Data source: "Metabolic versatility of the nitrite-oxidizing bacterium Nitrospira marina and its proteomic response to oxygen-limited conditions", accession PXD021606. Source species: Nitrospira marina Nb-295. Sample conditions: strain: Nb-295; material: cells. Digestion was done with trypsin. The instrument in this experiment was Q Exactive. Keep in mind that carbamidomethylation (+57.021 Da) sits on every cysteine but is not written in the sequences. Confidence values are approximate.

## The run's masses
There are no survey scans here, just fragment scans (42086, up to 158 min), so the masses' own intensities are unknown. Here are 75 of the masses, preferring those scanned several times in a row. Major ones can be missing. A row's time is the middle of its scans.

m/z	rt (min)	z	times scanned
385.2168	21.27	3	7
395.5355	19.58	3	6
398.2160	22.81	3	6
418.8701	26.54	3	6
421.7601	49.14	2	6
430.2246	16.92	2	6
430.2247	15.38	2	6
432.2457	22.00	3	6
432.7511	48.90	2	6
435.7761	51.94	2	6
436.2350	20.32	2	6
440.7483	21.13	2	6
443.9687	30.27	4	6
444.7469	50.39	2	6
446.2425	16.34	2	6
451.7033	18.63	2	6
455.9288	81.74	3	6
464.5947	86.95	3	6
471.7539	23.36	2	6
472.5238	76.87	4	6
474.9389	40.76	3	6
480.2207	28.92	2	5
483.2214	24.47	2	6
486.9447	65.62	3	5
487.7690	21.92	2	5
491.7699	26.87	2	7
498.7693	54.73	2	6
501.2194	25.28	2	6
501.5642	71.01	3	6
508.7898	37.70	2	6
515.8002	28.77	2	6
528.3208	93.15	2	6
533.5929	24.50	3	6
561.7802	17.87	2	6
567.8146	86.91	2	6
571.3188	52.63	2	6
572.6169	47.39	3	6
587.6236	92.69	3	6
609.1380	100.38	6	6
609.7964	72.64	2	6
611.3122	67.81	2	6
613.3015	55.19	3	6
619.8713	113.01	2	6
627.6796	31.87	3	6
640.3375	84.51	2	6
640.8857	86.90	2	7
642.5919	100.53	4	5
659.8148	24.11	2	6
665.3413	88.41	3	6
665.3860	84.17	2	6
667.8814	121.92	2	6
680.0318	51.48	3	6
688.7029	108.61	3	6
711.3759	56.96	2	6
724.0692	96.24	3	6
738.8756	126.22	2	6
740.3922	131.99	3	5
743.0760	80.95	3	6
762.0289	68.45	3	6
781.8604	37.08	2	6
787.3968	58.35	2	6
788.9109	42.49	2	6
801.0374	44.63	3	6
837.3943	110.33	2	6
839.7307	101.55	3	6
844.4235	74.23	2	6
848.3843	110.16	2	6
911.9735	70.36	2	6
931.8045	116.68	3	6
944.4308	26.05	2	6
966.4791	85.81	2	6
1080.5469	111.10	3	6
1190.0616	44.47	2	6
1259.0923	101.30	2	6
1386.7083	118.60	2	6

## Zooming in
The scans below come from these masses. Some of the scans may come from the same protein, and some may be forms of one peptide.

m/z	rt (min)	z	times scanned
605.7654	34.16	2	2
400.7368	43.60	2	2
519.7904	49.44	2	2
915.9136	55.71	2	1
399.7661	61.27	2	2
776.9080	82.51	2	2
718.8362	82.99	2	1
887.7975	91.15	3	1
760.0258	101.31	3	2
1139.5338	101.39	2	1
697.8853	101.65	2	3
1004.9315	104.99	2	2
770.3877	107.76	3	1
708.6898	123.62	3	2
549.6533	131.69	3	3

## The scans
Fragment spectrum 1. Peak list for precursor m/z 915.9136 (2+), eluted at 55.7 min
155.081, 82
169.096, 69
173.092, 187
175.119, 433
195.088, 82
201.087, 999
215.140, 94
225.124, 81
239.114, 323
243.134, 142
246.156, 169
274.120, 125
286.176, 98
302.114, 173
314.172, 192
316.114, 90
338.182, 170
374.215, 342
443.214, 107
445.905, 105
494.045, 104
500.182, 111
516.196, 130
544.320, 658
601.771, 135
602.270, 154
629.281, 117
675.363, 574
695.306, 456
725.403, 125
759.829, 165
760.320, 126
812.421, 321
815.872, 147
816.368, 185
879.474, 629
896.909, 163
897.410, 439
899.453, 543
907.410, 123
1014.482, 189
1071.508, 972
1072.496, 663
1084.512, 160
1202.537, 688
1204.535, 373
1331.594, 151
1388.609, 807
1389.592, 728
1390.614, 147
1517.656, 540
Rank 1: AEIEGEMGDSHMGLQAR
Posterior probability: 0.99
Labelled peaks: 175.119 [y(1)], 246.156 [y(2)], 374.215 [y(3)], 544.320 [y(5)], 675.363 [y(6)], 812.421 [y(7)], 899.453 [y(8)], 1014.482 [y(9)], 1071.508 [y(10)], 1202.537 [y(11)], 601.771 [y(11)++], 1331.594 [y(12)], 1388.609 [y(13)], 1517.656 [y(14)], 815.872 [y(15)++], 201.087 [b(2)], 314.172 [b(3)], 443.214 [b(4)], 629.281 [b(6)], 760.320 [b(7)], 173.092 [a(2)], 286.176 [a(3)], 215.140 [internal EI-CO], 225.124 [internal EI-H2O], 243.134 [internal EI], 316.114 [internal EGE], 602.270 [y(11)++ iso1], 816.368 [y(15)++ iso1]

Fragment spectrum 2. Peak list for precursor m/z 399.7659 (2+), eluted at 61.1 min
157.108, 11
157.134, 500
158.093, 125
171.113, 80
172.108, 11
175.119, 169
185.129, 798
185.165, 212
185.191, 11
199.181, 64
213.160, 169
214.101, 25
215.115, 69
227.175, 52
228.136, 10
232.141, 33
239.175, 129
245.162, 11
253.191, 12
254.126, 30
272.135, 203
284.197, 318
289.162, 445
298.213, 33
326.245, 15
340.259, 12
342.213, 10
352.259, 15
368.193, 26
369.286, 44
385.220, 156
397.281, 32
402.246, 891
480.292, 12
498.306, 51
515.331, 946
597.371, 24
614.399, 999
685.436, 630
Rank 1: IAVLLGGR
Posterior probability: 0.99
Labelled peaks: 175.119 [y(1)], 232.141 [y(2)], 289.162 [y(3)], 402.246 [y(4)], 515.331 [y(5)], 614.399 [y(6)], 685.436 [y(7)], 185.129 [b(2)], 284.197 [b(3)], 397.281 [b(4)], 157.108 [y(1)-H2O], 158.093 [y(1)-NH3], 215.115 [y(2)-NH3], 272.135 [y(3)-NH3], 385.220 [y(4)-NH3], 498.306 [y(5)-NH3], 597.371 [y(6)-NH3], 157.134 [a(2)], 369.286 [a(4)], 171.113 [internal AV], 185.165 [internal VL-CO], 199.181 [internal LL-CO], 213.160 [internal VL], 227.175 [internal LL], 228.136 [internal LGG], 326.245 [internal VLL]

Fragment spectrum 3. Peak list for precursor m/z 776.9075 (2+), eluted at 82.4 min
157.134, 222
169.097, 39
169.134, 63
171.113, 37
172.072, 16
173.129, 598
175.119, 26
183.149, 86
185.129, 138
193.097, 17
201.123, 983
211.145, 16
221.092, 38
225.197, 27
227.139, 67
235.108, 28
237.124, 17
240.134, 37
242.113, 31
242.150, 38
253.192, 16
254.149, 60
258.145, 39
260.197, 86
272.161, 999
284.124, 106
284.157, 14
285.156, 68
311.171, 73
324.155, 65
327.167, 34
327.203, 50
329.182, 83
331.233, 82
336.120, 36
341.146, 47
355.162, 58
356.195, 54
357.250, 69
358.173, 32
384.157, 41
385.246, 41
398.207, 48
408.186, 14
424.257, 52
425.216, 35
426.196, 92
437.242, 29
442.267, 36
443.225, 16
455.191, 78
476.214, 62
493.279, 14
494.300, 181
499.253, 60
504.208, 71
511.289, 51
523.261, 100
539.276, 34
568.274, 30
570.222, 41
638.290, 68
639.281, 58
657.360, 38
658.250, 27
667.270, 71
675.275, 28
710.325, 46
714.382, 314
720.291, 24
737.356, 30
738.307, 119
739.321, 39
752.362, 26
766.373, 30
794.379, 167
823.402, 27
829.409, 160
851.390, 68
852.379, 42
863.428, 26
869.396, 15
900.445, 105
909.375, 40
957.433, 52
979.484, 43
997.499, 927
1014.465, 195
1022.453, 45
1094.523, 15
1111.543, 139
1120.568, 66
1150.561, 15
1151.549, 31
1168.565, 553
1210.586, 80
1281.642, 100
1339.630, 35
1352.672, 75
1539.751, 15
Rank 1: SLAIGNPADGYYALK
Posterior probability: 0.99
Labelled peaks: 260.197 [y(2)], 331.233 [y(3)], 494.300 [y(4)], 657.360 [y(5)], 714.382 [y(6)], 829.409 [y(7)], 900.445 [y(8)], 997.499 [y(9)], 499.253 [y(9)++], 1111.543 [y(10)], 1168.565 [y(11)], 1281.642 [y(12)], 201.123 [b(2)], 272.161 [b(3)], 385.246 [b(4)], 442.267 [b(5)], 979.484 [y(9)-H2O], 1094.523 [y(10)-NH3], 1150.561 [y(11)-H2O], 254.149 [b(3)-H2O], 424.257 [b(5)-H2O], 173.129 [a(2)], 357.250 [a(4)], 157.134 [internal LA-CO], 169.097 [internal PA], 171.113 [internal IG], 172.072 [internal GN], 185.129 [internal LA], 193.097 [internal GY-CO], 221.092 [internal GY], 235.108 [internal YA], 242.150 [internal AIG], 284.124 [internal PAD], 285.156 [internal IGN], 336.120 [internal DGY], 341.146 [internal PADG], 356.195 [internal AIGN], 384.157 [internal GYY], 455.191 [internal GYYA], 504.208 [internal PADGY], 667.270 [internal PADGYY]

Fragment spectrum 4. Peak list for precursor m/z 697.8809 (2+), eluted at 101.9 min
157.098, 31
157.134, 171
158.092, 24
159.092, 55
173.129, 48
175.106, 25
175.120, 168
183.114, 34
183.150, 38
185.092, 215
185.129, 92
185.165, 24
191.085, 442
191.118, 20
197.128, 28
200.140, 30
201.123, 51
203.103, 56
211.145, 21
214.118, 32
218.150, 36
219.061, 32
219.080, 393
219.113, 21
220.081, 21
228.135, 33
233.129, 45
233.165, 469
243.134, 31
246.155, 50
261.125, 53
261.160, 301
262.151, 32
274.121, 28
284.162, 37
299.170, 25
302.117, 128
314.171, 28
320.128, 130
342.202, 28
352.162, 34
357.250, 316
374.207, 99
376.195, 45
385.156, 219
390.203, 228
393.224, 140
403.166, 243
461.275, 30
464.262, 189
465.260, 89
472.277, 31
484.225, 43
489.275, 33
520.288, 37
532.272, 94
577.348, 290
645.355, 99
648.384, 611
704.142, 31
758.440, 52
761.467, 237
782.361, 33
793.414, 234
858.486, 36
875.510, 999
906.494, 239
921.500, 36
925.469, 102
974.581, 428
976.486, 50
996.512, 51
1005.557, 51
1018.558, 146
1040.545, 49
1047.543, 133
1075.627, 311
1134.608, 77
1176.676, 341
Rank 1: SMTTVNLALAFAR
Posterior probability: 0.99
Labelled peaks: 175.120 [y(1)], 246.155 [y(2)], 393.224 [y(3)], 464.262 [y(4)], 577.348 [y(5)], 648.384 [y(6)], 761.467 [y(7)], 875.510 [y(8)], 974.581 [y(9)], 1075.627 [y(10)], 1176.676 [y(11)], 219.080 [b(2)], 320.128 [b(3)], 158.092 [y(1)-NH3], 376.195 [y(3)-NH3], 858.486 [y(8)-NH3], 645.355 [y(12)-H2O++], 302.117 [b(3)-H2O], 403.166 [b(4)-H2O], 191.085 [a(2)], 157.134 [internal LA-CO], 173.129 [internal TV-CO], 175.106 [internal TT-CO], 183.114 [internal TV-H2O], 185.092 [internal TT-H2O], 185.129 [internal LA], 191.118 [internal AF-CO], 200.140 [internal NL-CO], 201.123 [internal TV], 203.103 [internal TT], 214.118 [internal VN], 219.113 [internal AF], 228.135 [internal NL], 299.170 [internal NLA], 220.081 [b(2) iso1]

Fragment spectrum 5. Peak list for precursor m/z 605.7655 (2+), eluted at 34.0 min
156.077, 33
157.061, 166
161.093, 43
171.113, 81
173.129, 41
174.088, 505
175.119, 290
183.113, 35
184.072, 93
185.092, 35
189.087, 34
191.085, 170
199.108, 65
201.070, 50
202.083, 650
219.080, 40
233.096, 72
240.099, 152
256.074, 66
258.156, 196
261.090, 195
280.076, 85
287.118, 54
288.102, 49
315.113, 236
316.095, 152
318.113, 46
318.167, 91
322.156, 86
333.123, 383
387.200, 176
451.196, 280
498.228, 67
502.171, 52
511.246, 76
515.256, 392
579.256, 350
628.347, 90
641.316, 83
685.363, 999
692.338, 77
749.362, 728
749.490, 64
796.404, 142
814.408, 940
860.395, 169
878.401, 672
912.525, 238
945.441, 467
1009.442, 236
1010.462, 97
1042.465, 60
Rank 1: NSMEGLQEM(ox)R
Posterior probability: 0.99
Labelled peaks: 175.119 [y(1)], 322.156 [y(2)], 451.196 [y(3)], 579.256 [y(4)], 692.338 [y(5)], 749.362 [y(6)], 878.401 [y(7)], 1009.442 [y(8)], 202.083 [b(2)], 333.123 [b(3)], 258.156 [y(2)-CH4SO], 387.200 [y(3)-CH4SO], 515.256 [y(4)-CH4SO], 685.363 [y(6)-CH4SO], 814.408 [y(7)-CH4SO], 860.395 [y(7)-H2O], 945.441 [y(8)-CH4SO], 184.072 [b(2)-H2O], 315.113 [b(3)-H2O], 316.095 [b(3)-NH3], 174.088 [a(2)], 171.113 [internal GL], 191.085 [internal SM-CO], 201.070 [internal SM-H2O], 219.080 [internal SM], 233.096 [internal ME-CO], 261.090 [internal ME], 318.113 [internal MEG]

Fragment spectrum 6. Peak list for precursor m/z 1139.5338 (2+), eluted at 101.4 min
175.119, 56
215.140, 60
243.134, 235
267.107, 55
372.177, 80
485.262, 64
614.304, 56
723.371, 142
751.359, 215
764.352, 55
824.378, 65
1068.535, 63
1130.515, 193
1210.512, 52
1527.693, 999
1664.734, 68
Rank 1: EILEEHPMCAGCAMTLFIR
Posterior probability: 0.90
Labelled peaks: 175.119 [y(1)], 1068.535 [y(9)], 1527.693 [y(13)], 764.352 [y(13)++], 1664.734 [y(14)], 243.134 [b(2)], 485.262 [b(4)], 614.304 [b(5)], 751.359 [b(6)], 1210.512 [b(10)], 824.378 [y(14)-NH3++], 215.140 [a(2)], 723.371 [a(6)], 1130.515 [p-H2O++], 267.107 [internal EH], 372.177 [internal LEE]

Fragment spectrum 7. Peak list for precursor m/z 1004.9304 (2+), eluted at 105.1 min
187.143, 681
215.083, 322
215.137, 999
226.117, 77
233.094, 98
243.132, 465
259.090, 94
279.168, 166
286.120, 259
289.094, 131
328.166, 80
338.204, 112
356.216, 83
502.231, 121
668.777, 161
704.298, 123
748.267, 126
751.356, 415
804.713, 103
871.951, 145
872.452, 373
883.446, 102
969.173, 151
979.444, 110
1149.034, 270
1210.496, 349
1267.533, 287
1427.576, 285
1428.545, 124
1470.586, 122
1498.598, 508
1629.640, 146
Rank 1: EILEEHPMCAGCAMTLF
Posterior probability: 0.90
Labelled peaks: 279.168 [y(2)], 243.132 [b(2)], 356.216 [b(3)], 751.356 [b(6)], 979.444 [b(8)], 1267.533 [b(11)], 1427.576 [b(12)], 1498.598 [b(13)], 1629.640 [b(14)], 338.204 [b(3)-H2O], 215.137 [a(2)], 215.083 [internal MT-H2O], 233.094 [internal MT], 259.090 [internal EE], 289.094 [internal CAG]

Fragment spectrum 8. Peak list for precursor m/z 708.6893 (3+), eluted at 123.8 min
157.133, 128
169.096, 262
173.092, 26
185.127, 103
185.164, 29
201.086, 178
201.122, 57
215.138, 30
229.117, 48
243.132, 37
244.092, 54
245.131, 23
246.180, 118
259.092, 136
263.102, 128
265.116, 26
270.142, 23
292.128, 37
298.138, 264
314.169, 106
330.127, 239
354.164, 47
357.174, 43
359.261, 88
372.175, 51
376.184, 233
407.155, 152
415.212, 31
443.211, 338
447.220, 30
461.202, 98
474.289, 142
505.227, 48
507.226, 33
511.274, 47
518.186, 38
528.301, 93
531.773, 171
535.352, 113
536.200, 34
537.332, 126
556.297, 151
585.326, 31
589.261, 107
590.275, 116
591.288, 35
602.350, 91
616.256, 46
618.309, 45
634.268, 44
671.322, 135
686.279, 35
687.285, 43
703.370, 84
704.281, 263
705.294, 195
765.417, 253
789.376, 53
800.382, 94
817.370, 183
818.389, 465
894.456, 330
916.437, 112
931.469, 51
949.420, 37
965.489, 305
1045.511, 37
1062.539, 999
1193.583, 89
Rank 1: IAEELMFGEASTGAQNDLVK selected as M+1
Posterior probability: 0.75
Alternative assignments: something unlisted (confidence 0.25)
Labelled peaks: 246.180 [y(2)], 359.261 [y(3)], 474.289 [y(4)], 185.127 [b(2)], 314.169 [b(3)], 443.211 [b(4)], 556.297 [b(5)], 157.133 [a(2)], 528.301 [a(5)]

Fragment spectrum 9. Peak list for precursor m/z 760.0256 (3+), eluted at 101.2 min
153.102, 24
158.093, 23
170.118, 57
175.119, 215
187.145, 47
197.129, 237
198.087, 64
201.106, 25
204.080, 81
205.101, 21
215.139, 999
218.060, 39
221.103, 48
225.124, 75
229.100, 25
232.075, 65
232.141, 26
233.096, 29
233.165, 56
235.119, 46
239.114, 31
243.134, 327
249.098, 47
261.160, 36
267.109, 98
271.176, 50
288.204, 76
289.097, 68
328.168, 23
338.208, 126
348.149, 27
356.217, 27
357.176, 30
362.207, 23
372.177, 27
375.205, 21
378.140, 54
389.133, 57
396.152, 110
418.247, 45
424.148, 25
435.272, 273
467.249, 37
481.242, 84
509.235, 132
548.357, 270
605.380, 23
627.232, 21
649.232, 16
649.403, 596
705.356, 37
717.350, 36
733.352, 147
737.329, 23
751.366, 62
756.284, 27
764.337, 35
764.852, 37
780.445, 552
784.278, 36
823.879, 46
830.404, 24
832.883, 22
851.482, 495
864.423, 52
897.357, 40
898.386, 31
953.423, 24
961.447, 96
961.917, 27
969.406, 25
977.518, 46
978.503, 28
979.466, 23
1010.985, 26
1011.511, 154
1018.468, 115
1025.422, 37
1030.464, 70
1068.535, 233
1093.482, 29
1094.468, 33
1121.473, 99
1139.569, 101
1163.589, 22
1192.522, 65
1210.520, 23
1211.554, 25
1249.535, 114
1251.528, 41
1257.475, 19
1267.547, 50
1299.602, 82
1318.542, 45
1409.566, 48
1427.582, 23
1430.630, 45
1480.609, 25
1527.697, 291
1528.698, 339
The same neutral mass as scan 6, at another charge and at about the same time. Recurring here: scan 6's b(2), b(6), b(10), y(1), y(9) and y(13).
Rank 1: EILEEHPMCAGCAMTLFIR
Posterior probability: 0.99
Labelled peaks: 175.119 [y(1)], 288.204 [y(2)], 435.272 [y(3)], 548.357 [y(4)], 649.403 [y(5)], 780.445 [y(6)], 851.482 [y(7)], 1011.511 [y(8)], 1068.535 [y(9)], 1139.569 [y(10)], 1299.602 [y(11)], 1527.697 [y(13)], 832.883 [y(14)++], 961.917 [y(16)++], 1018.468 [y(17)++], 243.134 [b(2)], 356.217 [b(3)], 751.366 [b(6)], 1210.520 [b(10)], 1267.547 [b(11)], 1427.582 [b(12)], 158.093 [y(1)-NH3], 271.176 [y(2)-NH3], 418.247 [y(3)-NH3], 823.879 [y(14)-H2O++], 225.124 [b(2)-H2O], 338.208 [b(3)-H2O], 467.249 [b(4)-H2O], 733.352 [b(6)-H2O], 830.404 [b(7)-H2O], 961.447 [b(8)-H2O], 1121.473 [b(9)-H2O], 1192.522 [b(10)-H2O], 1249.535 [b(11)-H2O], 1409.566 [b(12)-H2O], 1480.609 [b(13)-H2O], 215.139 [a(2)], 201.106 [internal PM-CO], 204.080 [internal CA-CO], 205.101 [internal MT-CO], 218.060 [internal GC], 229.100 [internal PM], 232.075 [internal CA], 233.096 [internal MT], 233.165 [internal LF-CO], 235.119 [internal HP], 239.114 [internal EH-CO], 249.098 [internal EH-H2O], 261.160 [internal LF], 267.109 [internal EH], 289.097 [internal CAG], 362.207 [internal TLF], 372.177 [internal LEE], 378.140 [internal EEH-H2O], 389.133 [internal PMC], 396.152 [internal EEH], 509.235 [internal LEEH], 1528.698 [y(13) iso1]

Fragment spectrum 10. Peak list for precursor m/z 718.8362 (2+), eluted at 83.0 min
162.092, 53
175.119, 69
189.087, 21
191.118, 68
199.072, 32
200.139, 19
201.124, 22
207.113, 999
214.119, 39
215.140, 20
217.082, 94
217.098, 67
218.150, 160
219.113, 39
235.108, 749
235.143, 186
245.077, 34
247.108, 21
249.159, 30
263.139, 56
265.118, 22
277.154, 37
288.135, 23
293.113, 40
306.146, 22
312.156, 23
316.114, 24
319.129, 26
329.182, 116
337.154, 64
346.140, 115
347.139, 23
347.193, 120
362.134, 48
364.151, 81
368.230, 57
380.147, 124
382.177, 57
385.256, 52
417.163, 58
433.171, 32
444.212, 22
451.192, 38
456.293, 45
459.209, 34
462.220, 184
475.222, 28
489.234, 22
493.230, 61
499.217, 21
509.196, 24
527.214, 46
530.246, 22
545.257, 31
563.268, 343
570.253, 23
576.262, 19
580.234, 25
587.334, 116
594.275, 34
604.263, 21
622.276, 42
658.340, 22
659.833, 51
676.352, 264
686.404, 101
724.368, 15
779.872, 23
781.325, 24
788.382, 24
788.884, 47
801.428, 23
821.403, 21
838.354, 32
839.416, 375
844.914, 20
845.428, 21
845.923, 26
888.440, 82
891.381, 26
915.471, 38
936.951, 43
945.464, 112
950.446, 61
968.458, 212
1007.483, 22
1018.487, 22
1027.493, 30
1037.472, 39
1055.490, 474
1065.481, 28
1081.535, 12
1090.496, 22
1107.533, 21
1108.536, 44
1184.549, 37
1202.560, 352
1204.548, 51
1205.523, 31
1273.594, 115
Rank 1: YAFSEYISEEAK
Posterior probability: 0.99
Labelled peaks: 218.150 [y(2)], 347.193 [y(3)], 563.268 [y(5)], 676.352 [y(6)], 839.416 [y(7)], 968.458 [y(8)], 1055.490 [y(9)], 1202.560 [y(10)], 1273.594 [y(11)], 235.108 [b(2)], 382.177 [b(3)], 200.139 [y(2)-H2O], 201.124 [y(2)-NH3], 329.182 [y(3)-H2O], 459.209 [y(4)-NH3], 545.257 [y(5)-H2O], 658.340 [y(6)-H2O], 821.403 [y(7)-H2O], 950.446 [y(8)-H2O], 1037.472 [y(9)-H2O], 1184.549 [y(10)-H2O], 217.098 [b(2)-H2O], 207.113 [a(2)], 189.087 [internal SE-CO], 191.118 [internal AF-CO], 199.072 [internal SE-H2O], 217.082 [internal SE], 219.113 [internal AF], 249.159 [internal YI-CO], 265.118 [internal EY-CO], 277.154 [internal YI], 288.135 [internal AFS-H2O], 293.113 [internal EY], 306.146 [internal AFS], 346.140 [internal FSE-H2O], 362.134 [internal SEY-H2O], 364.151 [internal FSE], 380.147 [internal SEY], 417.163 [internal SEEA], 493.230 [internal SEYI], 527.214 [internal FSEY]

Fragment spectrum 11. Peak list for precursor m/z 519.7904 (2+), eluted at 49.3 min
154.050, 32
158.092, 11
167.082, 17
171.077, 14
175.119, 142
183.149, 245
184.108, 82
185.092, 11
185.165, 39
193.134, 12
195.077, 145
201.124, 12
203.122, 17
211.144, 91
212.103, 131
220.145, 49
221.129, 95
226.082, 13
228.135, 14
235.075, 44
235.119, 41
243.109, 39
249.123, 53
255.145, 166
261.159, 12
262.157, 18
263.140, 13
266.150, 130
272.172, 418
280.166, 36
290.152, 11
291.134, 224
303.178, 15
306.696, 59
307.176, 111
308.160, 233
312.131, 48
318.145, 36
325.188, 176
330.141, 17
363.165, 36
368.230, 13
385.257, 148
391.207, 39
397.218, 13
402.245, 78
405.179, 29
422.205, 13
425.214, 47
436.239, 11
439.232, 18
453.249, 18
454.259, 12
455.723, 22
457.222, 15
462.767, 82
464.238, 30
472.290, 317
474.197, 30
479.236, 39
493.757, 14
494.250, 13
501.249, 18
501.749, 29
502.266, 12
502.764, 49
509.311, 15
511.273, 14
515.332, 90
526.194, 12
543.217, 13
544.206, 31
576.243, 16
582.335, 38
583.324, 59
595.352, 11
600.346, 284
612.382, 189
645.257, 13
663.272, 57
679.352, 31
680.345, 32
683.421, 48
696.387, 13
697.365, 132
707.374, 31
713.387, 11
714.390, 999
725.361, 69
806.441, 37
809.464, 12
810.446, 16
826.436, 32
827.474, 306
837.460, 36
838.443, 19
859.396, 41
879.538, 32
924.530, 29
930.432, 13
Rank 1: NPLNQSLPR
Posterior probability: 0.99
Labelled peaks: 175.119 [y(1)], 272.172 [y(2)], 385.257 [y(3)], 472.290 [y(4)], 600.346 [y(5)], 714.390 [y(6)], 827.474 [y(7)], 924.530 [y(8)], 462.767 [y(8)++], 212.103 [b(2)], 325.188 [b(3)], 439.232 [b(4)], 158.092 [y(1)-NH3], 255.145 [y(2)-NH3], 368.230 [y(3)-NH3], 228.135 [y(4)-NH3++], 582.335 [y(5)-H2O], 583.324 [y(5)-NH3], 697.365 [y(6)-NH3], 809.464 [y(7)-H2O], 810.446 [y(7)-NH3], 454.259 [y(8)-NH3++], 195.077 [b(2)-NH3], 307.176 [b(3)-H2O], 308.160 [b(3)-NH3], 422.205 [b(4)-NH3], 184.108 [a(2)], 511.273 [p-NH3++], 183.149 [internal PL-CO], 201.124 [internal SL], 211.144 [internal PL], 243.109 [internal NQ], 312.131 [internal NQS-H2O], 330.141 [internal NQS], 453.249 [internal PLNQ]

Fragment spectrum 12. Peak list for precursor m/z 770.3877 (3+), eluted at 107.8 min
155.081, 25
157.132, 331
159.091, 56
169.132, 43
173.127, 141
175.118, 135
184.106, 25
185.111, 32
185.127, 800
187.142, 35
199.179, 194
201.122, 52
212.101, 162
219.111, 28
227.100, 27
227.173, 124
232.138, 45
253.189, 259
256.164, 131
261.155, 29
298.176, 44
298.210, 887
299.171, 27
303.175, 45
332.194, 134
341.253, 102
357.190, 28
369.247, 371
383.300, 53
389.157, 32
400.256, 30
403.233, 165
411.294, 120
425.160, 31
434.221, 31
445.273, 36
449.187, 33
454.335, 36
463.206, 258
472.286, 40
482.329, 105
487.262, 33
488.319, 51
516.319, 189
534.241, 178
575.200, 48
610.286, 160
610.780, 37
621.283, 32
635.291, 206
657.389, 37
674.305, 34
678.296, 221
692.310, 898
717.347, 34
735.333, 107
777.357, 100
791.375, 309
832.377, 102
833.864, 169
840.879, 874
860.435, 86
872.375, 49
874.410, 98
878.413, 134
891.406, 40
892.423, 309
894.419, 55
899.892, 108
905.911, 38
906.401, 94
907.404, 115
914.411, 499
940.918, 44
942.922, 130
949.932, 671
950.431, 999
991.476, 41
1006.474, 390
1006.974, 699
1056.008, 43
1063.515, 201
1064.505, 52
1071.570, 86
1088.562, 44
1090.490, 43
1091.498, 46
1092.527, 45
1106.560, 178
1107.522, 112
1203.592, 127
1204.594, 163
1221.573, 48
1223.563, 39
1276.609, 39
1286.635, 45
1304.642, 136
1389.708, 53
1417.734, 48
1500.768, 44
Rank 1: LAM(ox)IAFPNPEDTITVGTAGCGR selected as M+2
Posterior probability: 0.40
Alternative assignments: something unlisted (confidence 0.60)
Labelled peaks: 175.118 [y(1)], 232.138 [y(2)], 449.187 [y(4)], 621.283 [y(6)], 678.296 [y(7)], 777.357 [y(8)], 878.413 [y(9)], 991.476 [y(10)], 1092.527 [y(11)], 717.347 [y(14)++], 185.127 [b(2)], 157.132 [a(2)]

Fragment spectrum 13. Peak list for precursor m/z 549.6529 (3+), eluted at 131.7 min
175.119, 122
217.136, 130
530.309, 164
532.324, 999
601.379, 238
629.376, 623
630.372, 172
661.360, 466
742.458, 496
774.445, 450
Rank 1: RYPLVLMLEPLFR
Posterior probability: 0.90
Labelled peaks: 175.119 [y(1)], 532.324 [y(4)], 661.360 [y(5)], 774.445 [y(6)], 530.309 [b(4)], 629.376 [b(5)], 742.458 [b(6)], 601.379 [a(5)]

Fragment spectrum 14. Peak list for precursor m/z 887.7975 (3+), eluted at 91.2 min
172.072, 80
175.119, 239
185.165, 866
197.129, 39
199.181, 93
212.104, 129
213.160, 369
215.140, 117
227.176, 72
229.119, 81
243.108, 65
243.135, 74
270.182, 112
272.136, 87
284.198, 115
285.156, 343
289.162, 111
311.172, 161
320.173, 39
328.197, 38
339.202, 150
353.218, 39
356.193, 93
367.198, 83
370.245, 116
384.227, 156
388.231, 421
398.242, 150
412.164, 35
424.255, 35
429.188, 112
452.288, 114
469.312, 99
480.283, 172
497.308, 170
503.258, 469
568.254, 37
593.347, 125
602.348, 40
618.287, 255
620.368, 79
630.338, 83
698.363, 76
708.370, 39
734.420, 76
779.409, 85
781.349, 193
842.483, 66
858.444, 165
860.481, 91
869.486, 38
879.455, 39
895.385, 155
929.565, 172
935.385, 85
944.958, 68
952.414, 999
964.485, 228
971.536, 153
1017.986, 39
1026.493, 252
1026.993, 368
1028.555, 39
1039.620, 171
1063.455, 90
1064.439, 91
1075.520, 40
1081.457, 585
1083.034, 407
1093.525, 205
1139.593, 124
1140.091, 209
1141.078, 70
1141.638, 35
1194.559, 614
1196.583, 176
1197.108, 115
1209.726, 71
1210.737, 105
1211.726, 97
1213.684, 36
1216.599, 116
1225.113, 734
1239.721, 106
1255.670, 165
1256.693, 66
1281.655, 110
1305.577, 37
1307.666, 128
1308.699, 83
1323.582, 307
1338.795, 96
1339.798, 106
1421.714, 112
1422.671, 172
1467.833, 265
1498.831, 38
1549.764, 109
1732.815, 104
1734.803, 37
Rank 1: VLGNLIYK(ac)PNVVEVEGNYDDVNR
Posterior probability: 0.90
Labelled peaks: 175.119 [y(1)], 289.162 [y(2)], 388.231 [y(3)], 503.258 [y(4)], 618.287 [y(5)], 781.349 [y(6)], 895.385 [y(7)], 952.414 [y(8)], 1081.457 [y(9)], 944.958 [y(16)++], 1026.493 [y(17)++], 1083.034 [y(18)++], 1196.583 [y(20)++], 1225.113 [y(21)++], 1281.655 [y(22)++], 213.160 [b(2)], 270.182 [b(3)], 384.227 [b(4)], 497.308 [b(5)], 272.136 [y(2)-NH3], 935.385 [y(8)-NH3], 1063.455 [y(9)-H2O], 1064.439 [y(9)-NH3], 1017.986 [y(17)-NH3++], 1216.599 [y(21)-NH3++], 367.198 [b(4)-NH3], 480.283 [b(5)-NH3], 185.165 [a(2)], 469.312 [a(5)], 172.072 [internal GN], 199.181 [internal LI-CO], 212.104 [internal PN], 227.176 [internal LI], 229.119 [internal VE], 285.156 [internal LGN], 311.172 [internal PNV], 398.242 [internal LGNL], 1026.993 [y(17)++ iso1]

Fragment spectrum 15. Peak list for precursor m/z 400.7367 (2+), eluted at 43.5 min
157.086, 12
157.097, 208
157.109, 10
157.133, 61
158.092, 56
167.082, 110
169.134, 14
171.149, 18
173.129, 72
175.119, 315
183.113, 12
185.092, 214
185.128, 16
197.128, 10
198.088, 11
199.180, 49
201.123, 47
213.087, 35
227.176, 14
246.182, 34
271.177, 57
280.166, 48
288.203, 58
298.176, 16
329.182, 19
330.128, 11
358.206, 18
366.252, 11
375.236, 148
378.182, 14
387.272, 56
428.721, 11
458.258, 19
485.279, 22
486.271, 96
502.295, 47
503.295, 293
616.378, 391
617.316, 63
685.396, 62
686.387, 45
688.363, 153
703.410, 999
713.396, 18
Rank 1: PSLQSLR
Posterior probability: 0.99
Labelled peaks: 175.119 [y(1)], 288.203 [y(2)], 375.236 [y(3)], 503.295 [y(4)], 616.378 [y(5)], 703.410 [y(6)], 185.092 [b(2)], 298.176 [b(3)], 157.109 [y(1)-H2O], 158.092 [y(1)-NH3], 271.177 [y(2)-NH3], 358.206 [y(3)-NH3], 485.279 [y(4)-H2O], 486.271 [y(4)-NH3], 685.396 [y(6)-H2O], 686.387 [y(6)-NH3], 167.082 [b(2)-H2O], 280.166 [b(3)-H2O], 157.097 [a(2)], 173.129 [internal SL-CO], 183.113 [internal SL-H2O], 201.123 [internal SL], 329.182 [internal SLQ]

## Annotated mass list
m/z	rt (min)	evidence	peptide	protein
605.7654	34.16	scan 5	NSMEGLQEM(ox)R	porB
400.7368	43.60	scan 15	PSLQSLR	atpG
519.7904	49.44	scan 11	NPLNQSLPR	Putative Sulfite reductase, contains SirA-like domain (Modular protein) (D8PAC5)
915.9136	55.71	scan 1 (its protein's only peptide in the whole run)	AEIEGEMGDSHMGLQAR	recA (rests on one peptide)
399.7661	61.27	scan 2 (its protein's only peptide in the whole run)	IAVLLGGR	ftsH (rests on one peptide)
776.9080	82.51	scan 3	SLAIGNPADGYYALK	thrC
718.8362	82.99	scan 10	YAFSEYISEEAK	forB
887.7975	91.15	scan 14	VLGNLIYK(ac)PNVVEVEGNYDDVNR	thrC
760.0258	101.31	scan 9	EILEEHPMCAGCAMTLFIR	a variant or close relative of forB
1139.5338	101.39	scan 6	EILEEHPMCAGCAMTLFIR	a variant or close relative of forB
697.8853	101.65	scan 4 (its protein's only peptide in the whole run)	SMTTVNLALAFAR	Iron-sulfur cluster carrier protein (A0A0K2G844) (rests on one peptide)
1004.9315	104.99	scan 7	EILEEHPMCAGCAMTLF	a variant or close relative of forB
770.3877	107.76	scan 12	LAM(ox)IAFPNPEDTITVGTAGCGR selected as M+2 (only a guess)	forB, if the peptide is right
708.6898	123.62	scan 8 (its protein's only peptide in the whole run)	IAEELMFGEASTGAQNDLVK selected as M+1 (uncertain)	ftsH, if the peptide is right (rests on one peptide)
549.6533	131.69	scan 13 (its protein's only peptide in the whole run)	RYPLVLMLEPLFR	Radical SAM protein (A0A0K2G8I2) (rests on one peptide)

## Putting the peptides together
- Scans 3 and 14: 2 peptides of Threonine synthase (thrC, A0ABN7L5L0, Nitrospira defluvii). These scans cover residues 165-187 and 298-312 of its 416 residues.
- Scans 6, 7, 9 and 10: 3 peptides of 2-oxoacid:ferredoxin oxidoreductase, beta subunit (forB, A0A0K2G8D4, Nitrospira moscoviensis) or of its close relatives. Scan 12 may belong here too.